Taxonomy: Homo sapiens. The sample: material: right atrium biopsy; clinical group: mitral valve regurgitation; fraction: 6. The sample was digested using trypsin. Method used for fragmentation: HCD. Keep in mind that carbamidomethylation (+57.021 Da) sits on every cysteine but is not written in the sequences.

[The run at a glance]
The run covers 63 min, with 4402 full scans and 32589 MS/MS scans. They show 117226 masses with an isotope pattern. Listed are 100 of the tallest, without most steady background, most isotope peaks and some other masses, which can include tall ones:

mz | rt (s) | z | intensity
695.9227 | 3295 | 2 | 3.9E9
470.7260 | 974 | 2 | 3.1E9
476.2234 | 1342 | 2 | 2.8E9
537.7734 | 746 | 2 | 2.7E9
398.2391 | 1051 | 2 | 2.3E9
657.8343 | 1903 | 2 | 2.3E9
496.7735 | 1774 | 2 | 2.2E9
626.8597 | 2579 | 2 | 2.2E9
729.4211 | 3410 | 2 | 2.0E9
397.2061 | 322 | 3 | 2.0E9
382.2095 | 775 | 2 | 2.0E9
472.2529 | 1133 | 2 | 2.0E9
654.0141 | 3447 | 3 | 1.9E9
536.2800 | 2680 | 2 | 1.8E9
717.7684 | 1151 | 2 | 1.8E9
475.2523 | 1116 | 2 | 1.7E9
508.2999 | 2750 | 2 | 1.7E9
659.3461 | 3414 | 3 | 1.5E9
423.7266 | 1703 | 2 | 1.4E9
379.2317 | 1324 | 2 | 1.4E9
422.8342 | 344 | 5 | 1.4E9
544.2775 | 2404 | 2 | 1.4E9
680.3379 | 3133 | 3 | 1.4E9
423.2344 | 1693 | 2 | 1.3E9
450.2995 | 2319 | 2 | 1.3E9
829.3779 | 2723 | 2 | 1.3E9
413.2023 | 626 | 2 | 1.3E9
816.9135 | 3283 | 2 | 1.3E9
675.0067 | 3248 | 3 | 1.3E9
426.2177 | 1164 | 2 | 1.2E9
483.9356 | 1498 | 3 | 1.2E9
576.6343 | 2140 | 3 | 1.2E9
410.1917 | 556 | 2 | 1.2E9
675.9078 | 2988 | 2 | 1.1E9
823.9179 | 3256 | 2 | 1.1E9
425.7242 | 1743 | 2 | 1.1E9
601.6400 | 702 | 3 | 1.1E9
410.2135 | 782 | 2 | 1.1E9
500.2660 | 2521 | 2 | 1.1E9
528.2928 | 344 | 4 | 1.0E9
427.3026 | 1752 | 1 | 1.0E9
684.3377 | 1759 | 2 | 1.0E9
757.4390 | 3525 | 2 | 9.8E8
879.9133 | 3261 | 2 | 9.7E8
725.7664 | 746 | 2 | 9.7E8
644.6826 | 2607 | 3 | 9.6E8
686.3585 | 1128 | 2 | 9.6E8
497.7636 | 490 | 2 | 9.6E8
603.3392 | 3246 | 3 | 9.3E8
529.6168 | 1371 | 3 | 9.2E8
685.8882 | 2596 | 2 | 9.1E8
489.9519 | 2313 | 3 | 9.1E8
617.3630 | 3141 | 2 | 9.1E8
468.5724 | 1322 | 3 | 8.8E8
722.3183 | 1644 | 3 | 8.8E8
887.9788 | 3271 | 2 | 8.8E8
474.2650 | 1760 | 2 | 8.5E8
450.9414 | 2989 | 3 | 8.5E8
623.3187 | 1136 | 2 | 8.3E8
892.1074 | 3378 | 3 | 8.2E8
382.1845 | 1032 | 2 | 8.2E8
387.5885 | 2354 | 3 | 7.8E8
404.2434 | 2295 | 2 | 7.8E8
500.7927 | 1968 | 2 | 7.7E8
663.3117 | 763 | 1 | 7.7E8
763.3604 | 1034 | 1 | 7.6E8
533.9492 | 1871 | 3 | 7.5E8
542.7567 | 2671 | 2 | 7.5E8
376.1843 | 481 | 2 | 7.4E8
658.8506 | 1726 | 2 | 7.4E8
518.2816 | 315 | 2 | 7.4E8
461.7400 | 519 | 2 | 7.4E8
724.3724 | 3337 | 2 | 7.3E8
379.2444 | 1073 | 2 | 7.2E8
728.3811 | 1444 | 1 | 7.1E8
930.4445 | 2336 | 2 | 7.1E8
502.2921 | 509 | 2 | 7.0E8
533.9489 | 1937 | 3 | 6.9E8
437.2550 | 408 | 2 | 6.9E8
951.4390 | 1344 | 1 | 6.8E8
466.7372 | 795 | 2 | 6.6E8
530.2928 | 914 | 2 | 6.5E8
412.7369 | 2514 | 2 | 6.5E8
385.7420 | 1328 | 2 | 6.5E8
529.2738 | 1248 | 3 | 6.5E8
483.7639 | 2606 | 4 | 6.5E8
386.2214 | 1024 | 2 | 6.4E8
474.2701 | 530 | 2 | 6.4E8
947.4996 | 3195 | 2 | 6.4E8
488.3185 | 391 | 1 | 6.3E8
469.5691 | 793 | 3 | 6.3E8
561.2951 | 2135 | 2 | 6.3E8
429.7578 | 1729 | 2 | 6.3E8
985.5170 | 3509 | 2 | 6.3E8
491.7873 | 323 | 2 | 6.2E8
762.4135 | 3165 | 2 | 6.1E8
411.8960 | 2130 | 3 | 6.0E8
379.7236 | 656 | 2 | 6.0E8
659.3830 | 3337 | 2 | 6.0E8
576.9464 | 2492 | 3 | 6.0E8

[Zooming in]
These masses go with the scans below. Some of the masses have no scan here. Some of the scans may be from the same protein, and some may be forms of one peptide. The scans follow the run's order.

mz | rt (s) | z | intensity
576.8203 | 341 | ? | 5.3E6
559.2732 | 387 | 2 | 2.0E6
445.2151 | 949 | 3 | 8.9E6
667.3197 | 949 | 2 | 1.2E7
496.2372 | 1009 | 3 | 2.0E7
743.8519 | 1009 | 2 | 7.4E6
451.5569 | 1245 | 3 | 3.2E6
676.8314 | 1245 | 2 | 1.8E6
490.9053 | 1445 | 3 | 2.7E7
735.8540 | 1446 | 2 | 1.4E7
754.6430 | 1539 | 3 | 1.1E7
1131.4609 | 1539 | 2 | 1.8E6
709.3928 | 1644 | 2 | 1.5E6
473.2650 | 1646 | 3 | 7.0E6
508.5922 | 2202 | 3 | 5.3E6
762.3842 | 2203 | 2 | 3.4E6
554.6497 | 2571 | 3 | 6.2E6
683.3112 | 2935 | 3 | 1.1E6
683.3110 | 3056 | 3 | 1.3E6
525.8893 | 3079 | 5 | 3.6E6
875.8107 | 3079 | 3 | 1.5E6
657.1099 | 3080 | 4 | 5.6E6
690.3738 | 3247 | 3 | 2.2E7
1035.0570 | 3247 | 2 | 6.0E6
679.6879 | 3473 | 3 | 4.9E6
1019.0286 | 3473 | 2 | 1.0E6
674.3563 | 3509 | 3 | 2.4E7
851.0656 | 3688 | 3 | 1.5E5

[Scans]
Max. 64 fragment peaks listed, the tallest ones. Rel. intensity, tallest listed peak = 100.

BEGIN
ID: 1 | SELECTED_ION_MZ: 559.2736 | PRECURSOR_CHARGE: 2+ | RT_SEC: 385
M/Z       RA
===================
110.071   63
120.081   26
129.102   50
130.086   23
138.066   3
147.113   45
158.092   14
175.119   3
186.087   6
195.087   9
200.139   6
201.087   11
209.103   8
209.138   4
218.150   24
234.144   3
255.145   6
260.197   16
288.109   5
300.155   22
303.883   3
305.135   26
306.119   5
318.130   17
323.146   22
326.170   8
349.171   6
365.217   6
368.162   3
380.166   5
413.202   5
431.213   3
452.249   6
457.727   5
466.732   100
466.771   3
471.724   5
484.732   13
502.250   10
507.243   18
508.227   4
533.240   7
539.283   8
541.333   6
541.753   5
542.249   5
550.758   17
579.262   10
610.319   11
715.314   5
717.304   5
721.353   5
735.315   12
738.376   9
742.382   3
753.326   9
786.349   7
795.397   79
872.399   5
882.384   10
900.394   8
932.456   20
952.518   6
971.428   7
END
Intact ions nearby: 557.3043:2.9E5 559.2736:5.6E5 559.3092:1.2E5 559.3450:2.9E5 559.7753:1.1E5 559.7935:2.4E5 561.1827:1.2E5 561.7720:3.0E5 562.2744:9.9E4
Top hit: NAHGQASSFAK, probability 0.99
Protein: Myomesin-3 (MYOM3, Q5VTT5)
Labelled peaks: 110.071 (Imm-H) | 120.081 (Imm-F) | 129.102 (y1-H2O) | 130.086 (y1-NH3) | 147.113 (y1) | 158.092 (a2) | 186.087 (b2) | 195.087 (int HG) | 200.139 (y2-H2O) | 209.103 (int AH) | 218.150 (y2) | 305.135 (b3-H2O) | 306.119 (b3-NH3) | 323.146 (b3) | 365.217 (y3) | 368.162 (b8-H2O^2+) | 380.166 (b4) | 452.249 (y4) | 457.727 (y9-H2O^2+) | 466.732 (y9^2+) | 502.250 (y10^2+) | 508.227 (b5) | 539.283 (y5) | 550.758 (precursor-NH3^2+) | 579.262 (b6) | 610.319 (y6) | 721.353 (y7-NH3) | 735.315 (b8-H2O) | 738.376 (y7) | 753.326 (b8) | 795.397 (y8) | 872.399 (a9) | 882.384 (b9-H2O) | 900.394 (b9) | 932.456 (y9) | 971.428 (b10)

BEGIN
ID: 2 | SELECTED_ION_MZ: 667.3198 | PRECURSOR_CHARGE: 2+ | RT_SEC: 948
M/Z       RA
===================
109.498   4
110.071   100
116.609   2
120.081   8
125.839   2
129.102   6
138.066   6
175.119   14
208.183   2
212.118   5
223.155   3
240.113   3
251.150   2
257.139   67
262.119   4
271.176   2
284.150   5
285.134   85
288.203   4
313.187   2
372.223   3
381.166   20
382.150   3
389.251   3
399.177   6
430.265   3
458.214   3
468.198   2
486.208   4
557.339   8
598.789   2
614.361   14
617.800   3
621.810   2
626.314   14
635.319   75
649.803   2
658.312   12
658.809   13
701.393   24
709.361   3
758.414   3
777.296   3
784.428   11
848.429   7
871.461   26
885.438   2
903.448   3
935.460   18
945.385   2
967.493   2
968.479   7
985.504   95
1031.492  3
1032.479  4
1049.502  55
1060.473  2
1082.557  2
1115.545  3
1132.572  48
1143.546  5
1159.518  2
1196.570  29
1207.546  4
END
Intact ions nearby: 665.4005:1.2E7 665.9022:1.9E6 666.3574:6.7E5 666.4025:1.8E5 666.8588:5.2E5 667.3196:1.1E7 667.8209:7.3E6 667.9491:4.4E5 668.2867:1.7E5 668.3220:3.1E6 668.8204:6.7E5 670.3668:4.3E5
Top hit: HFNSM[Oxidation]SGPATLR, probability 0.99
Protein: Acyl-coenzyme A thioesterase 9, mitochondrial (ACOT9, Q9Y305)
Labelled peaks: 110.071 (Imm-H) | 120.081 (Imm-F) | 175.119 (y1) | 257.139 (a2) | 262.119 (int FN) | 271.176 (y2-NH3) | 285.134 (b2) | 288.203 (y2) | 372.223 (y3-NH3) | 381.166 (b3-H2O) | 382.150 (b3-NH3) | 389.251 (y3) | 399.177 (b3) | 458.214 (a4) | 468.198 (b4-H2O) | 486.208 (b4) | 557.339 (y5) | 598.789 (y11^2+) | 614.361 (y6) | 635.319 (precursor-CH4SO^2+) | 658.312 (precursor-H2O^2+) | 658.809 (precursor-NH3^2+) | 701.393 (y7) | 777.296 (b7) | 784.428 (y8-CH4SO) | 848.429 (y8) | 871.461 (y9-CH4SO) | 935.460 (y9) | 945.385 (b9) | 985.504 (y10-CH4SO) | 1031.492 (y10-H2O) | 1032.479 (y10-NH3) | 1049.502 (y10) | 1132.572 (y11-CH4SO) | 1159.518 (b11) | 1196.570 (y11)

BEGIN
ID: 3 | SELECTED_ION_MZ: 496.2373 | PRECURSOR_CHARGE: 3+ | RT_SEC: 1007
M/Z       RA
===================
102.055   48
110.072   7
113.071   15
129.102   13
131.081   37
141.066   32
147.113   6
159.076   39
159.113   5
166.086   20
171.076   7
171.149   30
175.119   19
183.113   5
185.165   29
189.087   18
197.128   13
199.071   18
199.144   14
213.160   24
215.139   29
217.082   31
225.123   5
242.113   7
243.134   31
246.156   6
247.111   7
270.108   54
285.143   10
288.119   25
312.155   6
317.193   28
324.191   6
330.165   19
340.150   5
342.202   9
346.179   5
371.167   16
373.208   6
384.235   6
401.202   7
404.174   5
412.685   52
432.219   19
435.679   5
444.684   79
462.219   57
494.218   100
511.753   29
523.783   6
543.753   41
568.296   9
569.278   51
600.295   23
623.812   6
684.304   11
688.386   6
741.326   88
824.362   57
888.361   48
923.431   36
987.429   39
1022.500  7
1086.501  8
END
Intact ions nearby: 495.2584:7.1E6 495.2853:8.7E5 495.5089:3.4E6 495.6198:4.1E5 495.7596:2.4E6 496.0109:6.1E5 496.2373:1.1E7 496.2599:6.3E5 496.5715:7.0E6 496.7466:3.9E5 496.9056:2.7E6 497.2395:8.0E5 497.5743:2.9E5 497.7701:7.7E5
Top hit: ASELVVM[Oxidation]GDHDAAR, probability 0.99
Protein: Myomesin-3 (MYOM3, Q5VTT5)
Labelled peaks: 102.055 (Imm-E) | 110.072 (Imm-H) | 131.081 (a2) | 141.066 (b2-H2O) | 159.076 (b2) | 171.149 (int VV-CO) | 175.119 (y1) | 185.165 (int LV-CO) | 189.087 (int SE-CO) | 199.071 (int SE-H2O) | 199.144 (int VV) | 213.160 (int LV) | 215.139 (int EL-CO) | 217.082 (int SE) | 225.123 (int EL-H2O) | 243.134 (int EL) | 246.156 (y2) | 247.111 (int VM[Oxidation]) | 270.108 (b3-H2O) | 285.143 (y5^2+) | 288.119 (b3) | 312.155 (int SEL-H2O) | 317.193 (y3) | 324.191 (int ELV-H2O) | 330.165 (int SEL) | 342.202 (int ELV) | 346.179 (int VVM[Oxidation]) | 371.167 (y7^2+) | 373.208 (a4) | 401.202 (b4) | 412.685 (y8-CH4SO^2+) | 432.219 (y4) | 435.679 (y8-H2O^2+) | 444.684 (y8^2+) | 462.219 (y9-CH4SO^2+) | 494.218 (y9^2+) | 511.753 (y10-CH4SO^2+) | 543.753 (y10^2+) | 568.296 (y11-CH4SO^2+) | 569.278 (y5) | 600.295 (y11^2+) | 684.304 (y6) | 741.326 (y7) | 824.362 (y8-CH4SO) | 888.361 (y8) | 923.431 (y9-CH4SO) | 987.429 (y9) | 1022.500 (y10-CH4SO) | 1086.501 (y10)

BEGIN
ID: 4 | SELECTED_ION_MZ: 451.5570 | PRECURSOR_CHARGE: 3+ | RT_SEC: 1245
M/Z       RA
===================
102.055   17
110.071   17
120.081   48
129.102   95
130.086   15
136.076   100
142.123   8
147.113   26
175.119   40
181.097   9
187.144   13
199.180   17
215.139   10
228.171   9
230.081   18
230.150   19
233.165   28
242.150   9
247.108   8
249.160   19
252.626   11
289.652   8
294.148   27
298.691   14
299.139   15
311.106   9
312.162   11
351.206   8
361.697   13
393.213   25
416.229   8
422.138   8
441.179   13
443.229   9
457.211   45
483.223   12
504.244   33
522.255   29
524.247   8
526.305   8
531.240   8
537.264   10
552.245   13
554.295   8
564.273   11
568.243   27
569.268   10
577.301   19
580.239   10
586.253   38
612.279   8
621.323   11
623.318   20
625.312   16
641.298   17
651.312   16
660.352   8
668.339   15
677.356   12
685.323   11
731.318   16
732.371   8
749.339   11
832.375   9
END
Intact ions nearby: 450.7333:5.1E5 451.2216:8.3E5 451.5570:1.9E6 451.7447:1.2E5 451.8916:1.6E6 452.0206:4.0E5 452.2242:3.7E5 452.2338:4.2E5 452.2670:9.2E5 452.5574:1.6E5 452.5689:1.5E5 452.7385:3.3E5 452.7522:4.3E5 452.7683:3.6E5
Top hit: VKYYNVEYM[Oxidation]K, probability 0.99
Protein: Myomesin-3 (MYOM3, Q5VTT5)
Labelled peaks: 102.055 (Imm-E) | 129.102 (y1-H2O) | 130.086 (y1-NH3) | 136.076 (Imm-Y) | 147.113 (y1) | 228.171 (b2) | 230.150 (y2-CH4SO) | 294.148 (y2) | 393.213 (y3-CH4SO) | 441.179 (int YYN) | 457.211 (y3) | 522.255 (y4-CH4SO) | 526.305 (a4) | 554.295 (b4) | 568.243 (y4-H2O) | 569.268 (int KYYN) | 586.253 (y4) | 621.323 (y5-CH4SO) | 651.312 (b5-NH3) | 668.339 (b5) | 685.323 (y5)

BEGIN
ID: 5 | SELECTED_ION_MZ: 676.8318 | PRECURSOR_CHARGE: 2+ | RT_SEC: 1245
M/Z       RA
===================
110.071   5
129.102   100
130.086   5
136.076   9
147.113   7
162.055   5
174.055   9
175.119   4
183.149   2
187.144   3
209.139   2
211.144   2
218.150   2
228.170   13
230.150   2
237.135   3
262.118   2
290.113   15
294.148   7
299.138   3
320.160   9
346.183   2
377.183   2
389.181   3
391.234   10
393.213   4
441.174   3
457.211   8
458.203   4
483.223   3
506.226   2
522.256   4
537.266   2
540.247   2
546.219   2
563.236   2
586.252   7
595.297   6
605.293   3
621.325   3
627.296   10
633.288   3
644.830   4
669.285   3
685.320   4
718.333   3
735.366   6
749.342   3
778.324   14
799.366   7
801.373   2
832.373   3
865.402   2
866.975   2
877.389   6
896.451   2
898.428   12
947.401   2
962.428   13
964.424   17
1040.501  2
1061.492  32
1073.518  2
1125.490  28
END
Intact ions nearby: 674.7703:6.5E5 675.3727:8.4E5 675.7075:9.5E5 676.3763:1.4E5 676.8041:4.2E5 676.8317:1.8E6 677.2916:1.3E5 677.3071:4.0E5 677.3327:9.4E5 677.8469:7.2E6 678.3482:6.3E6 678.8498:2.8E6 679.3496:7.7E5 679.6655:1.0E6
The same neutral mass as scan 4, in a different charge state and at about the same time. Recurring here: that scan's b2, y1, y2, y3, y4 and y5.
Top hit: VKYYNVEYM[Oxidation]K, probability 0.99
Protein: Myomesin-3 (MYOM3, Q5VTT5)
Labelled peaks: 129.102 (y1-H2O) | 130.086 (y1-NH3) | 136.076 (Imm-Y) | 147.113 (y1) | 211.144 (b2-NH3) | 228.170 (b2) | 230.150 (y2-CH4SO) | 294.148 (y2) | 377.183 (int YNV) | 391.234 (b3) | 393.213 (y3-CH4SO) | 441.174 (int YYN) | 457.211 (y3) | 506.226 (int YNVE) | 522.256 (y4-CH4SO) | 537.266 (b4-NH3) | 540.247 (int YYNV) | 586.252 (y4) | 595.297 (y9-CH4SO^2+) | 621.325 (y5-CH4SO) | 627.296 (y9^2+) | 644.830 (precursor-CH4SO^2+) | 685.320 (y5) | 735.366 (y6-CH4SO) | 799.366 (y6) | 896.451 (b7) | 898.428 (y7-CH4SO) | 962.428 (y7) | 1061.492 (y8-CH4SO) | 1125.490 (y8)

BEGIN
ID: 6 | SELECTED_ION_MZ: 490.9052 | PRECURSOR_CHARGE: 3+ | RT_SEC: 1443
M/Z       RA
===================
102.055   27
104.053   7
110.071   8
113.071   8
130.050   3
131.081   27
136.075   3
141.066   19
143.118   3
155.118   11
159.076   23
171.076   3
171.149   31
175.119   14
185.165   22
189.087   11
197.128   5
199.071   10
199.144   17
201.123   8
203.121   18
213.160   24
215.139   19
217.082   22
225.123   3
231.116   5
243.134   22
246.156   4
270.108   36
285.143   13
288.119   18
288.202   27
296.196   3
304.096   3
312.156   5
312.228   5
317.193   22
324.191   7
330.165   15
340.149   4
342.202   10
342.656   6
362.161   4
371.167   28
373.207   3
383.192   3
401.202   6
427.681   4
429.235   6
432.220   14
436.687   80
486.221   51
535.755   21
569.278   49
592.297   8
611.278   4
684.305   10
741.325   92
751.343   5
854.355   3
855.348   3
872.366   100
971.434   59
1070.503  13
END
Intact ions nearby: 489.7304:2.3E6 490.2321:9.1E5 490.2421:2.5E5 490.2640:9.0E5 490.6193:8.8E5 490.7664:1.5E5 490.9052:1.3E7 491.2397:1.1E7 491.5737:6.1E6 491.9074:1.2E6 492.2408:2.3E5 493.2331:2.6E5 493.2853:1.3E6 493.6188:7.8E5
Against scan 3, the neutral mass is about 16.00 Da lighter. The peaks in common include scan 3's y2, y3, y4, y5, y5^2+, y6, y7 and y7^2+. Shifted by that mass, divided by the ion's charge: that scan's y8 to 872.366, y8^2+ to 436.687, y9 to 971.434, y9^2+ to 486.221, y10 to 1070.503.
Top hit: ASELVVMGDHDAAR, probability 0.99
Protein: Myomesin-3 (MYOM3, Q5VTT5)
Labelled peaks: 102.055 (Imm-E) | 104.053 (Imm-M) | 110.071 (Imm-H) | 131.081 (a2) | 141.066 (b2-H2O) | 159.076 (b2) | 171.149 (int VV-CO) | 175.119 (y1) | 185.165 (int LV-CO) | 189.087 (int SE-CO) | 199.071 (int SE-H2O) | 199.144 (int VV) | 203.121 (int VM-CO) | 213.160 (int LV) | 215.139 (int EL-CO) | 217.082 (int SE) | 225.123 (int EL-H2O) | 231.116 (int VM) | 243.134 (int EL) | 246.156 (y2) | 270.108 (b3-H2O) | 285.143 (y5^2+) | 288.119 (b3) | 304.096 (int MGD) | 312.156 (int SEL-H2O) | 312.228 (int LVV) | 317.193 (y3) | 324.191 (int ELV-H2O) | 330.165 (int SEL) | 342.202 (int ELV) | 342.656 (y6^2+) | 362.161 (y7-H2O^2+) | 371.167 (y7^2+) | 373.207 (a4) | 383.192 (b4-H2O) | 401.202 (b4) | 427.681 (y8-H2O^2+) | 429.235 (int SELV) | 432.220 (y4) | 436.687 (y8^2+) | 486.221 (y9^2+) | 535.755 (y10^2+) | 569.278 (y5) | 592.297 (y11^2+) | 684.305 (y6) | 741.325 (y7) | 854.355 (y8-H2O) | 855.348 (y8-NH3) | 872.366 (y8) | 971.434 (y9) | 1070.503 (y10)

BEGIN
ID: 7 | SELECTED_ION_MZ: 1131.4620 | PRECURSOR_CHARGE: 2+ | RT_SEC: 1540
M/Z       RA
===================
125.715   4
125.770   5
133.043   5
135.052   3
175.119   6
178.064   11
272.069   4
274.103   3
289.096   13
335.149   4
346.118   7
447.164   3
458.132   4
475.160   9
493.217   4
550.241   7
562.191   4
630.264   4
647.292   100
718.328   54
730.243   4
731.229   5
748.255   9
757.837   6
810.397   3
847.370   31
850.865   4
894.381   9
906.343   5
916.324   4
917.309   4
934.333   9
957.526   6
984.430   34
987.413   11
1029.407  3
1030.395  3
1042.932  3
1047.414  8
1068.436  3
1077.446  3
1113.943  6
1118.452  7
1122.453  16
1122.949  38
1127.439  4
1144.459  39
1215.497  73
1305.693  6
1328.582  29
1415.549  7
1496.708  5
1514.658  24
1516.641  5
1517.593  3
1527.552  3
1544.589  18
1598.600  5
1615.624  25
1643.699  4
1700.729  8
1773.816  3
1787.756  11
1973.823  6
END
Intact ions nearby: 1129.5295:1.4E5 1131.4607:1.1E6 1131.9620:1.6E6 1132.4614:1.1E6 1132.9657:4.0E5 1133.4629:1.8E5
Top hit: CQGESGEWIACHEAPGGTCR, probability 0.99
Protein: Myomesin-3 (MYOM3, Q5VTT5)
Labelled peaks: 133.043 (a1) | 175.119 (y1) | 272.069 (b2-NH3) | 274.103 (int GES) | 289.096 (b2) | 335.149 (y2) | 346.118 (b3) | 447.164 (a4) | 458.132 (b4-NH3) | 475.160 (b4) | 493.217 (y4) | 550.241 (y5) | 562.191 (b5) | 630.264 (y6-NH3) | 647.292 (y6) | 718.328 (y7) | 730.243 (b7-H2O) | 731.229 (b7-NH3) | 748.255 (b7) | 757.837 (y13^2+) | 847.370 (y8) | 850.865 (y15^2+) | 894.381 (y16^2+) | 906.343 (a8) | 916.324 (b8-H2O) | 917.309 (b8-NH3) | 934.333 (b8) | 984.430 (y9) | 987.413 (y18^2+) | 1029.407 (b9-H2O) | 1030.395 (b9-NH3) | 1042.932 (y19-NH3^2+) | 1047.414 (b9) | 1118.452 (b10) | 1122.453 (precursor-H2O^2+) | 1122.949 (precursor-NH3^2+) | 1127.439 (y10-NH3) | 1144.459 (y10) | 1215.497 (y11) | 1328.582 (y12) | 1415.549 (b12) | 1514.658 (y13) | 1527.552 (b13-NH3) | 1544.589 (b13) | 1598.600 (b14-NH3) | 1615.624 (b14) | 1643.699 (y14) | 1700.729 (y15) | 1787.756 (y16) | 1973.823 (y18)

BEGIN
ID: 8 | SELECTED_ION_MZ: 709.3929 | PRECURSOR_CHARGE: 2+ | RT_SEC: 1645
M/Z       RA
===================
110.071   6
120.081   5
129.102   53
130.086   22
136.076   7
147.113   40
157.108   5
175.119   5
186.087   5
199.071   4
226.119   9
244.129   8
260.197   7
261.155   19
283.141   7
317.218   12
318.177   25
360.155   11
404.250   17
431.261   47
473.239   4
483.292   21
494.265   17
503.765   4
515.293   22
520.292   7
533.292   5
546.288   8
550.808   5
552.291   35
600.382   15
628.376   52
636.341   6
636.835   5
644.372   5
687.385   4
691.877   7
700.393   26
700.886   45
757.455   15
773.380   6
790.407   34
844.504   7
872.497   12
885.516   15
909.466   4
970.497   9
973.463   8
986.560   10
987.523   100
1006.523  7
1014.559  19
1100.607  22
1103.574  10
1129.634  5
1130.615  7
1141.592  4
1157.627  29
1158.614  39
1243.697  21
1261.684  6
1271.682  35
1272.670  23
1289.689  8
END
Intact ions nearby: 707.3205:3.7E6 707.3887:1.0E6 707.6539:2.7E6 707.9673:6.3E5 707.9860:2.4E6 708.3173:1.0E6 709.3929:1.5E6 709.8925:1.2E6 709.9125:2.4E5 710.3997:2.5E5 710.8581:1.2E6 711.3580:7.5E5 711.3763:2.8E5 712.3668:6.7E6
Top hit: RKTEIPFDLGNK, probability 0.99
Protein: Myomesin-3 (MYOM3, Q5VTT5)
Labelled peaks: 120.081 (Imm-F) | 129.102 (y1-H2O) | 130.086 (y1-NH3) | 147.113 (y1) | 244.129 (y2-NH3) | 261.155 (y2) | 318.177 (y3) | 360.155 (int PFD) | 431.261 (y4) | 473.239 (int IPFD) | 494.265 (b8^2+) | 515.293 (b4) | 546.288 (y5) | 550.808 (b9^2+) | 600.382 (a5) | 628.376 (b5) | 636.341 (b11^2+) | 700.393 (precursor-H2O^2+) | 700.886 (precursor-NH3^2+) | 773.380 (y7-NH3) | 790.407 (y7) | 844.504 (a7) | 872.497 (b7) | 970.497 (b8-NH3) | 987.523 (b8) | 1100.607 (b9) | 1129.634 (a10) | 1157.627 (b10) | 1261.684 (y11) | 1271.682 (b11)

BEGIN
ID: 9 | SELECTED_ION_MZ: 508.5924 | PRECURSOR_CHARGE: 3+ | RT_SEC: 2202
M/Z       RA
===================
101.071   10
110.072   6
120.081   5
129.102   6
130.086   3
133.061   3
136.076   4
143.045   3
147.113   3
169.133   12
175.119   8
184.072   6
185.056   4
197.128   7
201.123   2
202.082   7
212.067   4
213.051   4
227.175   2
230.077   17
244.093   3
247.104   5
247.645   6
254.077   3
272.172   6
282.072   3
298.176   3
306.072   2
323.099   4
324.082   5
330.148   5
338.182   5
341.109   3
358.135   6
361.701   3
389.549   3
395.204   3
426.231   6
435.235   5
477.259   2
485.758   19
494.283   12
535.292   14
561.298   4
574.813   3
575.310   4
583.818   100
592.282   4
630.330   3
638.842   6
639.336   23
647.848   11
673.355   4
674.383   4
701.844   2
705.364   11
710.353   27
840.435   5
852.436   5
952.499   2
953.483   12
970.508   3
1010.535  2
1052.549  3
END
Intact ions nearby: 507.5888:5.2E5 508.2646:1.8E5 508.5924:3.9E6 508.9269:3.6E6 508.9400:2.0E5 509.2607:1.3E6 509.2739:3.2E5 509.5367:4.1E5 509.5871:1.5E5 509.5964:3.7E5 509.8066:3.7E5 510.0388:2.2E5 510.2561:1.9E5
Top hit: NDQPVTFLDRYR, probability 0.99
Protein: Myomesin-3 (MYOM3, Q5VTT5)
Labelled peaks: 101.071 (Imm-Q) | 120.081 (Imm-F) | 136.076 (Imm-Y) | 169.133 (int PV-CO) | 175.119 (y1) | 197.128 (int PV) | 201.123 (int VT) | 202.082 (a2) | 212.067 (b2-H2O) | 213.051 (b2-NH3) | 230.077 (b2) | 244.093 (int DQ) | 247.645 (y3^2+) | 298.176 (int PVT) | 338.182 (y2) | 341.109 (b3-NH3) | 358.135 (b3) | 361.701 (y5^2+) | 389.549 (y9^3+) | 426.231 (y6-H2O^2+) | 435.235 (y6^2+) | 477.259 (y3-NH3) | 485.758 (y7^2+) | 494.283 (y3) | 535.292 (y8^2+) | 574.813 (y9-H2O^2+) | 575.310 (y9-NH3^2+) | 583.818 (y9^2+) | 592.282 (y4-NH3) | 638.842 (y10-H2O^2+) | 639.336 (y10-NH3^2+) | 647.848 (y10^2+) | 673.355 (int PVTFLD) | 705.364 (y11^2+) | 852.436 (y6-NH3) | 952.499 (y7-H2O) | 953.483 (y7-NH3) | 970.508 (y7) | 1052.549 (y8-NH3)

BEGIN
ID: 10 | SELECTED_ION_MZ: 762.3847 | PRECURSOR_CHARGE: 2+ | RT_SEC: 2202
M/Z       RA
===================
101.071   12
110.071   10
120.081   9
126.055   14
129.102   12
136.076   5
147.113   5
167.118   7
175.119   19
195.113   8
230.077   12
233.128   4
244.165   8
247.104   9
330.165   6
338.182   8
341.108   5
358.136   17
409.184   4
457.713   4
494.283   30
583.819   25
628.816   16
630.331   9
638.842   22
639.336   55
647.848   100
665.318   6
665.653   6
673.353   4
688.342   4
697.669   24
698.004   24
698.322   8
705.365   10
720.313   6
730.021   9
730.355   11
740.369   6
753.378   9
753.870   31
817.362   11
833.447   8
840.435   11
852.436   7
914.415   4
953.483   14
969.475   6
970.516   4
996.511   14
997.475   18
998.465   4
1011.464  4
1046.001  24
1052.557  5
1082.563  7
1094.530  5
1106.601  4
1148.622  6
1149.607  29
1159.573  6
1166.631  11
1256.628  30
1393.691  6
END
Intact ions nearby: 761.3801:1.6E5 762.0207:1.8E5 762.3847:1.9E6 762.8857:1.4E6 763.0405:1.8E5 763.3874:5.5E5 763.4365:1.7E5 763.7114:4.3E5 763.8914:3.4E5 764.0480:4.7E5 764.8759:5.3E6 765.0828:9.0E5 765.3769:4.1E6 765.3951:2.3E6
The same neutral mass as scan 9, at another charge and at about the same time. The peaks in common include that scan's b3, y1, y2, y3, y7, y9^2+, y10^2+ and y11^2+.
Top hit: NDQPVTFLDRYR, probability 0.99
Protein: Myomesin-3 (MYOM3, Q5VTT5)
Labelled peaks: 101.071 (Imm-Q) | 120.081 (Imm-F) | 136.076 (Imm-Y) | 175.119 (y1) | 230.077 (b2) | 338.182 (y2) | 341.108 (b3-NH3) | 358.136 (b3) | 494.283 (y3) | 583.819 (y9^2+) | 638.842 (y10-H2O^2+) | 639.336 (y10-NH3^2+) | 647.848 (y10^2+) | 673.353 (int PVTFLD) | 705.365 (y11^2+) | 753.378 (precursor-H2O^2+) | 753.870 (precursor-NH3^2+) | 852.436 (y6-NH3) | 953.483 (y7-NH3) | 970.516 (y7) | 1052.557 (y8-NH3) | 1148.622 (y9-H2O) | 1149.607 (y9-NH3) | 1166.631 (y9)

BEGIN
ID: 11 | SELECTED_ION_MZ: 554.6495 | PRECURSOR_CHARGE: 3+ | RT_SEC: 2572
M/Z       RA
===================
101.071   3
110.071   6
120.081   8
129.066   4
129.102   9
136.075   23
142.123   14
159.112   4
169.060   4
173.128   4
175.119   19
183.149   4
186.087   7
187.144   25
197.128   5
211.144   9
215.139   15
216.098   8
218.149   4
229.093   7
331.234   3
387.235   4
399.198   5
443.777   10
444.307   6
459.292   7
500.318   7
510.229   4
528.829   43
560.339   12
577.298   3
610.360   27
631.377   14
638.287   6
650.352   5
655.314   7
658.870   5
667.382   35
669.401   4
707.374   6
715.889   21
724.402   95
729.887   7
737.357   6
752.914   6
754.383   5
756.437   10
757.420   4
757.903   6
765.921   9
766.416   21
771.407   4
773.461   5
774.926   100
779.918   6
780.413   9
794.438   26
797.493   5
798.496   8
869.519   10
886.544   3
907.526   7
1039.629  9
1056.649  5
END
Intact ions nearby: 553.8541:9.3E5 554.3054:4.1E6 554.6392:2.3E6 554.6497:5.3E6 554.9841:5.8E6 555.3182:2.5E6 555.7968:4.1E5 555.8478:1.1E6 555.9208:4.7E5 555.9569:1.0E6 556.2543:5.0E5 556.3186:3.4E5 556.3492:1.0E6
Top hit: ITNNYGLLSLEIRR, probability 0.99
Protein: Myomesin-3 (MYOM3, Q5VTT5)
Labelled peaks: 136.075 (Imm-Y) | 175.119 (y1) | 187.144 (a2) | 197.128 (b2-H2O) | 215.139 (b2) | 216.098 (int TN) | 229.093 (int NN) | 387.235 (y6^2+) | 443.777 (y7^2+) | 444.307 (y3) | 500.318 (y8^2+) | 528.829 (y9^2+) | 610.360 (y10^2+) | 658.870 (y11-NH3^2+) | 667.382 (y11^2+) | 669.401 (y5-NH3) | 715.889 (y12-NH3^2+) | 724.402 (y12^2+) | 756.437 (y6-NH3) | 765.921 (y13-H2O^2+) | 766.416 (y13-NH3^2+) | 773.461 (y6) | 774.926 (y13^2+) | 869.519 (y7-NH3) | 886.544 (y7) | 1039.629 (y9-NH3) | 1056.649 (y9)

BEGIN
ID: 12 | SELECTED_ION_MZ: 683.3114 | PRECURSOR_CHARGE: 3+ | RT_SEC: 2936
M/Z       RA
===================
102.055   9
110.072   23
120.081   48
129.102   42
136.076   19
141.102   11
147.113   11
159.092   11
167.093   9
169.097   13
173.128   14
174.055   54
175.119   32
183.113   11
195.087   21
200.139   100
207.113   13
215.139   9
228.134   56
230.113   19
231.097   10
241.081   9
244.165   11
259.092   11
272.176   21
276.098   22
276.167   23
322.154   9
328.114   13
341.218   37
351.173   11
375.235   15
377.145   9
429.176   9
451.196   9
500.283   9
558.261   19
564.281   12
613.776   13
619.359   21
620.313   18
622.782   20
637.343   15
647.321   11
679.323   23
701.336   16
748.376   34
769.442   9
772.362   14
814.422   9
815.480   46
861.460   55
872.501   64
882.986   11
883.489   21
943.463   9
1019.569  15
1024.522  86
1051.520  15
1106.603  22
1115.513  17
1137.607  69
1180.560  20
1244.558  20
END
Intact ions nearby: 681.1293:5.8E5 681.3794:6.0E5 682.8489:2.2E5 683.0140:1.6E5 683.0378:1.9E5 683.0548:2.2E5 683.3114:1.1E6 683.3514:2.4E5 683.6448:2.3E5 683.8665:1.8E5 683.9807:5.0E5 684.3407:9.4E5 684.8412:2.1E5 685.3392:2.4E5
Top hit: GW[Dioxidation]TQWIEGDELHLEM[Oxidation]R, probability 0.90
Protein: Retinol-binding protein 1 (RBP1, P09455)
Labelled peaks: 102.055 (Imm-E) | 110.072 (Imm-H) | 159.092 (Imm-W) | 175.119 (y1) | 276.098 (b2) | 322.154 (y2) | 351.173 (y5^2+) | 377.145 (b3) | 451.196 (y3) | 500.283 (y4-CH4SO) | 558.261 (y9^2+) | 564.281 (y4) | 613.776 (y10-H2O^2+) | 622.782 (y10^2+) | 637.343 (y5-CH4SO) | 647.321 (y11-CH4SO^2+) | 679.323 (y11^2+) | 701.336 (y5) | 772.362 (y12^2+) | 814.422 (y6) | 943.463 (y7) | 1051.520 (y9-CH4SO) | 1115.513 (y9) | 1180.560 (y10-CH4SO) | 1244.558 (y10)

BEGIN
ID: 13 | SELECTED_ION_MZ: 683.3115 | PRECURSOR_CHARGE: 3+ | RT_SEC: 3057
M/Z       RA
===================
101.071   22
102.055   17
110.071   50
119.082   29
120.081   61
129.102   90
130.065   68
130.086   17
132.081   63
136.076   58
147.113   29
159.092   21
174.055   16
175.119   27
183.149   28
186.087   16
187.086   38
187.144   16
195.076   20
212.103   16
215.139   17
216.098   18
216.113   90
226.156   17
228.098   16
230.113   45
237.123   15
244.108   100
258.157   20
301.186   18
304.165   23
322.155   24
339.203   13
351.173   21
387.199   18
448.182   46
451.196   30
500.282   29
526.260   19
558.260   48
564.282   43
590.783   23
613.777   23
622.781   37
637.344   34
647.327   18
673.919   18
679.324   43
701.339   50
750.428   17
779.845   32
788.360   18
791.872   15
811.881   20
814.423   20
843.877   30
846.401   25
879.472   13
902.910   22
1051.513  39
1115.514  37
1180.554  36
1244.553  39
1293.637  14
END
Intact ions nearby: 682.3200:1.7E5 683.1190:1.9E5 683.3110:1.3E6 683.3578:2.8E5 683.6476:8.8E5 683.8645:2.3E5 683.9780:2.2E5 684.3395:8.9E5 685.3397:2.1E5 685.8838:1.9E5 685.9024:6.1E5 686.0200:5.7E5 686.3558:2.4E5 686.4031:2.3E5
Same precursor as scan 12, but 2 min later. A modification may sit on another residue here, which would move the fragments between the two sites. Recurring here: scan 12's y5, y5^2+, y6, y9, y9^2+, y10, y10^2+ and y11^2+.
Top hit: GWTQW[Dioxidation]IEGDELHLEM[Oxidation]R, probability 0.90
Protein: Retinol-binding protein 1 (RBP1, P09455)
Labelled peaks: 101.071 (Imm-Q) | 102.055 (Imm-E) | 110.071 (Imm-H) | 159.092 (Imm-W) | 175.119 (y1) | 212.103 (int TQ-H2O) | 216.113 (a2) | 230.113 (int TQ) | 244.108 (b2) | 258.157 (y2-CH4SO) | 322.155 (y2) | 351.173 (y5^2+) | 387.199 (y3-CH4SO) | 448.182 (int TQW[Dioxidation]) | 451.196 (y3) | 500.282 (y4-CH4SO) | 526.260 (y9-CH4SO^2+) | 558.260 (y9^2+) | 564.282 (y4) | 590.783 (y10-CH4SO^2+) | 613.777 (y10-H2O^2+) | 622.781 (y10^2+) | 637.344 (y5-CH4SO) | 647.327 (y11-CH4SO^2+) | 679.324 (y11^2+) | 701.339 (y5) | 750.428 (y6-CH4SO) | 779.845 (y12-NH3^2+) | 788.360 (y12^2+) | 814.423 (y6) | 843.877 (y13-NH3^2+) | 879.472 (y7-CH4SO) | 902.910 (y14^2+) | 1051.513 (y9-CH4SO) | 1115.514 (y9) | 1180.554 (y10-CH4SO) | 1244.553 (y10) | 1293.637 (y11-CH4SO)

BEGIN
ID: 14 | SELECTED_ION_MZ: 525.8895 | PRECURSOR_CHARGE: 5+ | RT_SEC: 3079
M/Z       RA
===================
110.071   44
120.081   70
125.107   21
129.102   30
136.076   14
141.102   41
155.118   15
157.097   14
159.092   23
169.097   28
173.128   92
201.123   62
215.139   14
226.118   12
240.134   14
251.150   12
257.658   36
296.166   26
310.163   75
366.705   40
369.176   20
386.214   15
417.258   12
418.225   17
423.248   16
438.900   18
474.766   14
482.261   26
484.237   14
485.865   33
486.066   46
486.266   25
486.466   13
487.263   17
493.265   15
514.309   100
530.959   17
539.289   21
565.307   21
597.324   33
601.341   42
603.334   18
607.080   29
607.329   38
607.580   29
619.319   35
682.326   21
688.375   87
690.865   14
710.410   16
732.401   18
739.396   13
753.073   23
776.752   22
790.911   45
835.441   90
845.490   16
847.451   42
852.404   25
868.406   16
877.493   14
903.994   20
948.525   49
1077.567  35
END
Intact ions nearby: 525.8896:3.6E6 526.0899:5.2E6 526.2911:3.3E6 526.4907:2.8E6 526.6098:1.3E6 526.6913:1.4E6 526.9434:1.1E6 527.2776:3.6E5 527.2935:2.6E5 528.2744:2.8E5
Top hit: LSPAAELHLIFNNKEIFSSPNRK, probability 0.99
Protein: Myomesin-3 (MYOM3, Q5VTT5)
Labelled peaks: 110.071 (Imm-H) | 120.081 (Imm-F) | 129.102 (y1-H2O) | 141.102 (int PA-CO) | 169.097 (int PA) | 173.128 (a2) | 201.123 (b2) | 240.134 (int PAA) | 251.150 (int LH) | 257.658 (y4^2+) | 369.176 (int PAAE) | 417.258 (y3) | 418.225 (y7^2+) | 474.766 (y8^2+) | 482.261 (int PAAEL) | 485.865 (y21^5+) | 486.066 (y21^5+ isotope) | 486.266 (y21^5+ 2nd isotope) | 486.466 (y21^5+ 3rd isotope) | 514.309 (y4) | 539.289 (y9^2+) | 565.307 (y14^3+) | 601.341 (y5) | 603.334 (y10^2+) | 619.319 (int PAAELH) | 688.375 (y6) | 753.073 (y19^3+) | 776.752 (y20^3+) | 790.911 (y13^2+) | 835.441 (y7) | 847.451 (y14^2+) | 903.994 (y15^2+) | 948.525 (y8) | 1077.567 (y9)

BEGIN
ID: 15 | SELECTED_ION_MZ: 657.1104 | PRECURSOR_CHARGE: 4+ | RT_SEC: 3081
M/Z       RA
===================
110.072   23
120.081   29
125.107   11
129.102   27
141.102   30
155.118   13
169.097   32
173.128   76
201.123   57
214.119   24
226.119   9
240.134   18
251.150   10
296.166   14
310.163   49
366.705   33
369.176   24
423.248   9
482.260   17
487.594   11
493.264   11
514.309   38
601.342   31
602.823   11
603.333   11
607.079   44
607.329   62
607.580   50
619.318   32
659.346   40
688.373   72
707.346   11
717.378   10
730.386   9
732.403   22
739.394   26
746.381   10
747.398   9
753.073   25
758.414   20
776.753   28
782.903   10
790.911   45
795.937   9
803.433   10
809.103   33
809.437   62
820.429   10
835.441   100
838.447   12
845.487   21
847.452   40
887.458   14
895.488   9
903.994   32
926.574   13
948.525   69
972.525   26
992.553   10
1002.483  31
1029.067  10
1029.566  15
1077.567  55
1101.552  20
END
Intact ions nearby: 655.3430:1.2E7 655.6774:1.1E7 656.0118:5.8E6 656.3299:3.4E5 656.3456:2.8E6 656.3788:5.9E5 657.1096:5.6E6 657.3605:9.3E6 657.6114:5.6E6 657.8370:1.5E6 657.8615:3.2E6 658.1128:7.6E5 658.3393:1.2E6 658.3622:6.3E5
The same neutral mass as scan 14, at another charge and at about the same time. Shared peaks include scan 14's y8, y9, y10^2+, y13^2+, y14^2+, y15^2+, y19^3+ and y20^3+.
Top hit: LSPAAELHLIFNNKEIFSSPNRK, probability 0.99
Protein: Myomesin-3 (MYOM3, Q5VTT5)
Labelled peaks: 110.072 (Imm-H) | 120.081 (Imm-F) | 129.102 (y1-H2O) | 141.102 (int PA-CO) | 169.097 (int PA) | 173.128 (a2) | 201.123 (b2) | 240.134 (int PAA) | 251.150 (int LH) | 369.176 (int PAAE) | 482.260 (int PAAEL) | 514.309 (y4) | 601.342 (y5) | 603.333 (y10^2+) | 607.079 (y21^4+) | 607.329 (y21^4+ isotope) | 607.580 (y21^4+ 2nd isotope) | 619.318 (int PAAELH) | 688.373 (y6) | 717.378 (y12^2+) | 753.073 (y19^3+) | 776.753 (y20^3+) | 790.911 (y13^2+) | 809.103 (y21^3+) | 809.437 (y21^3+ isotope) | 835.441 (y7) | 838.447 (y14-H2O^2+) | 847.452 (y14^2+) | 895.488 (y15-NH3^2+) | 903.994 (y15^2+) | 948.525 (y8) | 972.525 (y16^2+) | 1029.067 (y17^2+) | 1029.566 (y17^2+ isotope) | 1077.567 (y9)

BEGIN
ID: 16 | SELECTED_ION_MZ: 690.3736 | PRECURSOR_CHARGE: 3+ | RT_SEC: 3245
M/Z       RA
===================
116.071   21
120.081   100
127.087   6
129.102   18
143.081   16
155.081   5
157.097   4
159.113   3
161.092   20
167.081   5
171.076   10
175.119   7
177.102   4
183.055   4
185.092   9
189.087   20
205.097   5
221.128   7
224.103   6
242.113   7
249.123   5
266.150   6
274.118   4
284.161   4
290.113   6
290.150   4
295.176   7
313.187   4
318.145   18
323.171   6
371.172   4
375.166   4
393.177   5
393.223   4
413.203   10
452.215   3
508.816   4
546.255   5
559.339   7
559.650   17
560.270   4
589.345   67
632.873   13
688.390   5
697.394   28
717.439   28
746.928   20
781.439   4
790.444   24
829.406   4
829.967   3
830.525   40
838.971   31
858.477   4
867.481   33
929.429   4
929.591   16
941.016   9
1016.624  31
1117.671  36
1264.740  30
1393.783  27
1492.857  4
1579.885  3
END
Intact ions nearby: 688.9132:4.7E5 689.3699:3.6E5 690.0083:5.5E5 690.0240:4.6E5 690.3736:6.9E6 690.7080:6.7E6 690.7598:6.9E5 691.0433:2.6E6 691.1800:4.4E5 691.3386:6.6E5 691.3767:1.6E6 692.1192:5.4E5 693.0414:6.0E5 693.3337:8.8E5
Top hit: STFGPSVEFTSVLKPVFAR, probability 0.99
Protein: Myomesin-3 (MYOM3, Q5VTT5)
Labelled peaks: 120.081 (Imm-F) | 127.087 (int GP-CO) | 155.081 (int GP) | 157.097 (int PS-CO) | 161.092 (a2) | 167.081 (int PS-H2O) | 171.076 (b2-H2O) | 175.119 (y1) | 177.102 (int FG-CO) | 185.092 (int PS) | 189.087 (b2) | 205.097 (int FG) | 221.128 (int TF-CO) | 224.103 (int GPS-H2O) | 242.113 (int GPS) | 249.123 (int TF) | 266.150 (int PSV-H2O) | 284.161 (int PSV) | 295.176 (y5^2+) | 318.145 (b3-H2O) | 375.166 (b4-H2O) | 393.177 (b4) | 393.223 (y3) | 413.203 (int PSVE) | 508.816 (y9^2+) | 559.339 (y10^2+) | 560.270 (int PSVEF) | 589.345 (y5) | 632.873 (y11^2+) | 688.390 (y12-H2O^2+) | 697.394 (y12^2+) | 717.439 (y6) | 746.928 (y13^2+) | 781.439 (y14-H2O^2+) | 790.444 (y14^2+) | 829.967 (y15-H2O^2+) | 830.525 (y7) | 838.971 (y15^2+) | 858.477 (y16-H2O^2+) | 867.481 (y16^2+) | 929.591 (y8) | 941.016 (y17^2+) | 1016.624 (y9) | 1117.671 (y10) | 1264.740 (y11) | 1393.783 (y12) | 1492.857 (y13) | 1579.885 (y14)

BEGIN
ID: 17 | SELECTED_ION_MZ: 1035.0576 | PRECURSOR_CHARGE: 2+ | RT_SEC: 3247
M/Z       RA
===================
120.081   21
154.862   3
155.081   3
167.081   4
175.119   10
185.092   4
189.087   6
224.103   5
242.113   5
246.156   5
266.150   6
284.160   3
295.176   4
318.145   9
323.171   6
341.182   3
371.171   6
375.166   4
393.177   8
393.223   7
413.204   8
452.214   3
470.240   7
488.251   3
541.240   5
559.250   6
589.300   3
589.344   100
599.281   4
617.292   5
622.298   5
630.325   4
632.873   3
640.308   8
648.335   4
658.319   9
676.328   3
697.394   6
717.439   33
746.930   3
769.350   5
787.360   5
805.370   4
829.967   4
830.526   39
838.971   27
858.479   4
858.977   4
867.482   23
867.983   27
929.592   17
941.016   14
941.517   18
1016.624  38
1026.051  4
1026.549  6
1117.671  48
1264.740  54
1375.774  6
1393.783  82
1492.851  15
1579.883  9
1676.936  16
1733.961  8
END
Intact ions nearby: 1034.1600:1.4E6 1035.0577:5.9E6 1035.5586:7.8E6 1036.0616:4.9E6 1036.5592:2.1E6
The same neutral mass as scan 16, in a different charge state and at about the same time. Shared peaks include that scan's y12, y12^2+, y13, y13^2+, y14, y15^2+, y16^2+ and y17^2+.
Top hit: STFGPSVEFTSVLKPVFAR, probability 0.99
Protein: Myomesin-3 (MYOM3, Q5VTT5)
Labelled peaks: 120.081 (Imm-F) | 155.081 (int GP) | 167.081 (int PS-H2O) | 175.119 (y1) | 185.092 (int PS) | 189.087 (b2) | 224.103 (int GPS-H2O) | 242.113 (int GPS) | 246.156 (y2) | 266.150 (int PSV-H2O) | 284.160 (int PSV) | 318.145 (b3-H2O) | 341.182 (int GPSV) | 375.166 (b4-H2O) | 393.177 (b4) | 393.223 (y3) | 413.204 (int PSVE) | 559.250 (b6-H2O) | 589.344 (y5) | 632.873 (y11^2+) | 648.335 (a7) | 658.319 (b7-H2O) | 676.328 (b7) | 697.394 (y12^2+) | 717.439 (y6) | 746.930 (y13^2+) | 787.360 (b8-H2O) | 805.370 (b8) | 829.967 (y15-H2O^2+) | 830.526 (y7) | 838.971 (y15^2+) | 858.479 (y16-H2O^2+) | 858.977 (y16-H2O^2+ isotope) | 867.482 (y16^2+) | 867.983 (y16^2+ isotope) | 929.592 (y8) | 941.016 (y17^2+) | 941.517 (y17^2+ isotope) | 1016.624 (y9) | 1026.051 (precursor-H2O^2+) | 1026.549 (precursor-NH3^2+) | 1117.671 (y10) | 1264.740 (y11) | 1375.774 (y12-H2O) | 1393.783 (y12) | 1492.851 (y13) | 1579.883 (y14) | 1676.936 (y15) | 1733.961 (y16)

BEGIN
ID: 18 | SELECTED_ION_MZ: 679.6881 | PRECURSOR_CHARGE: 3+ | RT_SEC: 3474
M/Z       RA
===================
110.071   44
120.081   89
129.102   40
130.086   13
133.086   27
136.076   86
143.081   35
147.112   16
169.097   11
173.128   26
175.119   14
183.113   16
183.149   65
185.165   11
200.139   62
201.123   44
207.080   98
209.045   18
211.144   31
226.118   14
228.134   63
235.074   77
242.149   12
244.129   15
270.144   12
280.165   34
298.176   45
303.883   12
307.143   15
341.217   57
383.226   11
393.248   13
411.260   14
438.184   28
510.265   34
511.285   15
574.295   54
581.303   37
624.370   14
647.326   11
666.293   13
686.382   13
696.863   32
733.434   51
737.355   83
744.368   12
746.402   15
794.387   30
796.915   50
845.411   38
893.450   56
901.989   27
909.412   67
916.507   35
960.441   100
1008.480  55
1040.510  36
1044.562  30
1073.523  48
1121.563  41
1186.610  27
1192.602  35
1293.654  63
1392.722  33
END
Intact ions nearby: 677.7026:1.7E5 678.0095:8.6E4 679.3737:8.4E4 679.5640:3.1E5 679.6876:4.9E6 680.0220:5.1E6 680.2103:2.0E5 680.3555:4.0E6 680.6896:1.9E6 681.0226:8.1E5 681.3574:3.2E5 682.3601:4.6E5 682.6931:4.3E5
Top hit: M[Oxidation]SPLSIVTALVDKIDMCK, probability 0.99
Protein: Acyl-coenzyme A thioesterase 9, mitochondrial (ACOT9, Q9Y305)
Labelled peaks: 129.102 (y1-H2O) | 130.086 (y1-NH3) | 147.112 (y1) | 207.080 (a2) | 235.074 (b2) | 280.165 (int SPL-H2O) | 298.176 (int SPL) | 307.143 (y2) | 411.260 (int PLSI) | 438.184 (y3) | 647.326 (y11^2+) | 666.293 (y5) | 686.382 (b13^2+) | 696.863 (y12^2+) | 794.387 (y6) | 796.915 (y14^2+) | 901.989 (y16^2+) | 909.412 (y7) | 1008.480 (y8) | 1121.563 (y9) | 1192.602 (y10) | 1293.654 (y11) | 1392.722 (y12)

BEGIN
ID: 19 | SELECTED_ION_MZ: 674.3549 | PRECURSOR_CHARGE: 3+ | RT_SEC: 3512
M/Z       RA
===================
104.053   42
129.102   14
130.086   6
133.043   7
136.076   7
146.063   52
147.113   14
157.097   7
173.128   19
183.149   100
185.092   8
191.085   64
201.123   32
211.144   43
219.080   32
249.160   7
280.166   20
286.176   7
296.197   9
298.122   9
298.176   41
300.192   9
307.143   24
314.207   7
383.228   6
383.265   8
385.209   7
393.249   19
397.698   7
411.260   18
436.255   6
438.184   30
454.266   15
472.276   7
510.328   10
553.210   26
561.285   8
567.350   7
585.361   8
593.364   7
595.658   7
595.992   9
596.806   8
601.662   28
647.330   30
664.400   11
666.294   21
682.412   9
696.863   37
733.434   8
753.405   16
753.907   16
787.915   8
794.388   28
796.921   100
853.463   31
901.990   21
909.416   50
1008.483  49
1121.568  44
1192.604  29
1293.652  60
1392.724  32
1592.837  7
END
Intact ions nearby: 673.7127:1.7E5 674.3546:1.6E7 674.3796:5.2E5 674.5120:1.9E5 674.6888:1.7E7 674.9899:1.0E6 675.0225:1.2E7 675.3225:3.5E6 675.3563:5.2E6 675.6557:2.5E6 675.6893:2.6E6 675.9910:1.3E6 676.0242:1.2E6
Relative to scan 18, this peptide measures about 16.00 Da lighter. Shared peaks include scan 18's y9, y10, y11, y11^2+, y12, y12^2+, y14^2+ and y16^2+. Shifted by that mass: that scan's b2 to 219.080.
Top hit: MSPLSIVTALVDKIDMCK, probability 0.99
Protein: Acyl-coenzyme A thioesterase 9, mitochondrial (ACOT9, Q9Y305)
Labelled peaks: 104.053 (Imm-M) | 129.102 (y1-H2O) | 130.086 (y1-NH3) | 133.043 (Imm-C(cam)) | 147.113 (y1) | 157.097 (int SP-CO) | 173.128 (int LS-CO) | 183.149 (int PL-CO) | 185.092 (int SP) | 191.085 (a2) | 201.123 (int LS) | 211.144 (int PL) | 219.080 (b2) | 280.166 (int SPL-H2O) | 286.176 (int TAL) | 296.197 (int LSI-H2O) | 298.122 (b3-H2O) | 298.176 (int SPL) | 300.192 (int SIV) | 307.143 (y2) | 314.207 (int LSI) | 385.209 (int SPLS) | 397.698 (y6^2+) | 411.260 (int PLSI) | 438.184 (y3) | 510.328 (int PLSIV) | 553.210 (y4) | 561.285 (y9^2+) | 596.806 (y10^2+) | 601.662 (y16^3+) | 647.330 (y11^2+) | 666.294 (y5) | 696.863 (y12^2+) | 753.405 (y13^2+) | 753.907 (y13^2+ isotope) | 787.915 (y14-H2O^2+) | 794.388 (y6) | 796.921 (y14^2+) | 853.463 (y15^2+) | 901.990 (y16^2+) | 909.416 (y7) | 1008.483 (y8) | 1121.568 (y9) | 1192.604 (y10) | 1293.652 (y11) | 1392.724 (y12) | 1592.837 (y14)

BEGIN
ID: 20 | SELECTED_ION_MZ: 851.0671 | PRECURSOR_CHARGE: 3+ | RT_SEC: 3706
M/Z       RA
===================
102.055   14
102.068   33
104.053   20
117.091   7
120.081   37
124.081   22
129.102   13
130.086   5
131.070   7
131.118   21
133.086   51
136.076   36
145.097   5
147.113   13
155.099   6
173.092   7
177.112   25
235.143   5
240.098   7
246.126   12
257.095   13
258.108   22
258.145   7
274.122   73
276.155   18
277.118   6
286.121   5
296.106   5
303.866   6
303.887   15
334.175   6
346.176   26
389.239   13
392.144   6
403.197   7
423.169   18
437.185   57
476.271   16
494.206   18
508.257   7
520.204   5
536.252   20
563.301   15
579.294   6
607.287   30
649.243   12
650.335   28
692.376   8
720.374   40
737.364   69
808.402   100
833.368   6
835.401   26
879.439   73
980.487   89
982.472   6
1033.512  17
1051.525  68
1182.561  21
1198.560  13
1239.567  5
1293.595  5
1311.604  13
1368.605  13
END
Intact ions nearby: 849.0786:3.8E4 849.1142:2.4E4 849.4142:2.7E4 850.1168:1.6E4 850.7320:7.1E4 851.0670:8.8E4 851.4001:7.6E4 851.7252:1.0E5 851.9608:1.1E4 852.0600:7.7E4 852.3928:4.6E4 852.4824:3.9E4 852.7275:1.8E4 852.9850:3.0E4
Top hit: unassigned

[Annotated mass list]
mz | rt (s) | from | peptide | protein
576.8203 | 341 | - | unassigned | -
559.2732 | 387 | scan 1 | NAHGQASSFAK | MYOM3
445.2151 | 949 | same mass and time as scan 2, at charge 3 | HFNSM[Oxidation]SGPATLR | ACOT9
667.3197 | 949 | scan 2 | HFNSM[Oxidation]SGPATLR | ACOT9
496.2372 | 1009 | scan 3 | ASELVVM[Oxidation]GDHDAAR | MYOM3
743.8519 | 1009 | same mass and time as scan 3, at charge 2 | ASELVVM[Oxidation]GDHDAAR | MYOM3
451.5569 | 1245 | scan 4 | VKYYNVEYM[Oxidation]K | MYOM3
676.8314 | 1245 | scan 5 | VKYYNVEYM[Oxidation]K | MYOM3
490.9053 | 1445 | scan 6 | ASELVVMGDHDAAR | MYOM3
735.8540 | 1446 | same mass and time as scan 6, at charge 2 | ASELVVMGDHDAAR | MYOM3
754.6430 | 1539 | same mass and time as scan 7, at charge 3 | CQGESGEWIACHEAPGGTCR | MYOM3
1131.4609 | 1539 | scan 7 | CQGESGEWIACHEAPGGTCR | MYOM3
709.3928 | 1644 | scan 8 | RKTEIPFDLGNK | MYOM3
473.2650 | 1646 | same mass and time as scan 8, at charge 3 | RKTEIPFDLGNK | MYOM3
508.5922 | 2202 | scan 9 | NDQPVTFLDRYR | MYOM3
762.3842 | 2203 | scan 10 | NDQPVTFLDRYR | MYOM3
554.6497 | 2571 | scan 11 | ITNNYGLLSLEIRR | MYOM3
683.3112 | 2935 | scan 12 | GW[Dioxidation]TQWIEGDELHLEM[Oxidation]R | RBP1
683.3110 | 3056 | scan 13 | GWTQW[Dioxidation]IEGDELHLEM[Oxidation]R | RBP1
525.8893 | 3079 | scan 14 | LSPAAELHLIFNNKEIFSSPNRK | MYOM3
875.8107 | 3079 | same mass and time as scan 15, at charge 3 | LSPAAELHLIFNNKEIFSSPNRK | MYOM3
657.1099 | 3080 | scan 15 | LSPAAELHLIFNNKEIFSSPNRK | MYOM3
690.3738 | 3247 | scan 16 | STFGPSVEFTSVLKPVFAR | MYOM3
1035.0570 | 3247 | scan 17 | STFGPSVEFTSVLKPVFAR | MYOM3
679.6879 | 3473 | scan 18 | M[Oxidation]SPLSIVTALVDKIDMCK | ACOT9
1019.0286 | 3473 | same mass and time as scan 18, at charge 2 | M[Oxidation]SPLSIVTALVDKIDMCK | ACOT9
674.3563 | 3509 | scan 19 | MSPLSIVTALVDKIDMCK | ACOT9
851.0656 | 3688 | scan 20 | unassigned | -

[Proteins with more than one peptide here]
- Scans 1, 3, 4, 5, 6, 7, 8, 9, 10, 11, 14, 15, 16 and 17: 9 peptides of Myomesin-3 (MYOM3, Q5VTT5). These scans cover residues 206-219, 234-244, 265-283, 412-431, 461-486, 1031-1053, 1242-1251 and 1371-1382 of its 1437 residues.
- Scans 2, 18 and 19: 2 peptides of Acyl-coenzyme A thioesterase 9, mitochondrial (ACOT9, Q9Y305). These scans cover residues 139-156 and 421-432 of its 439 residues.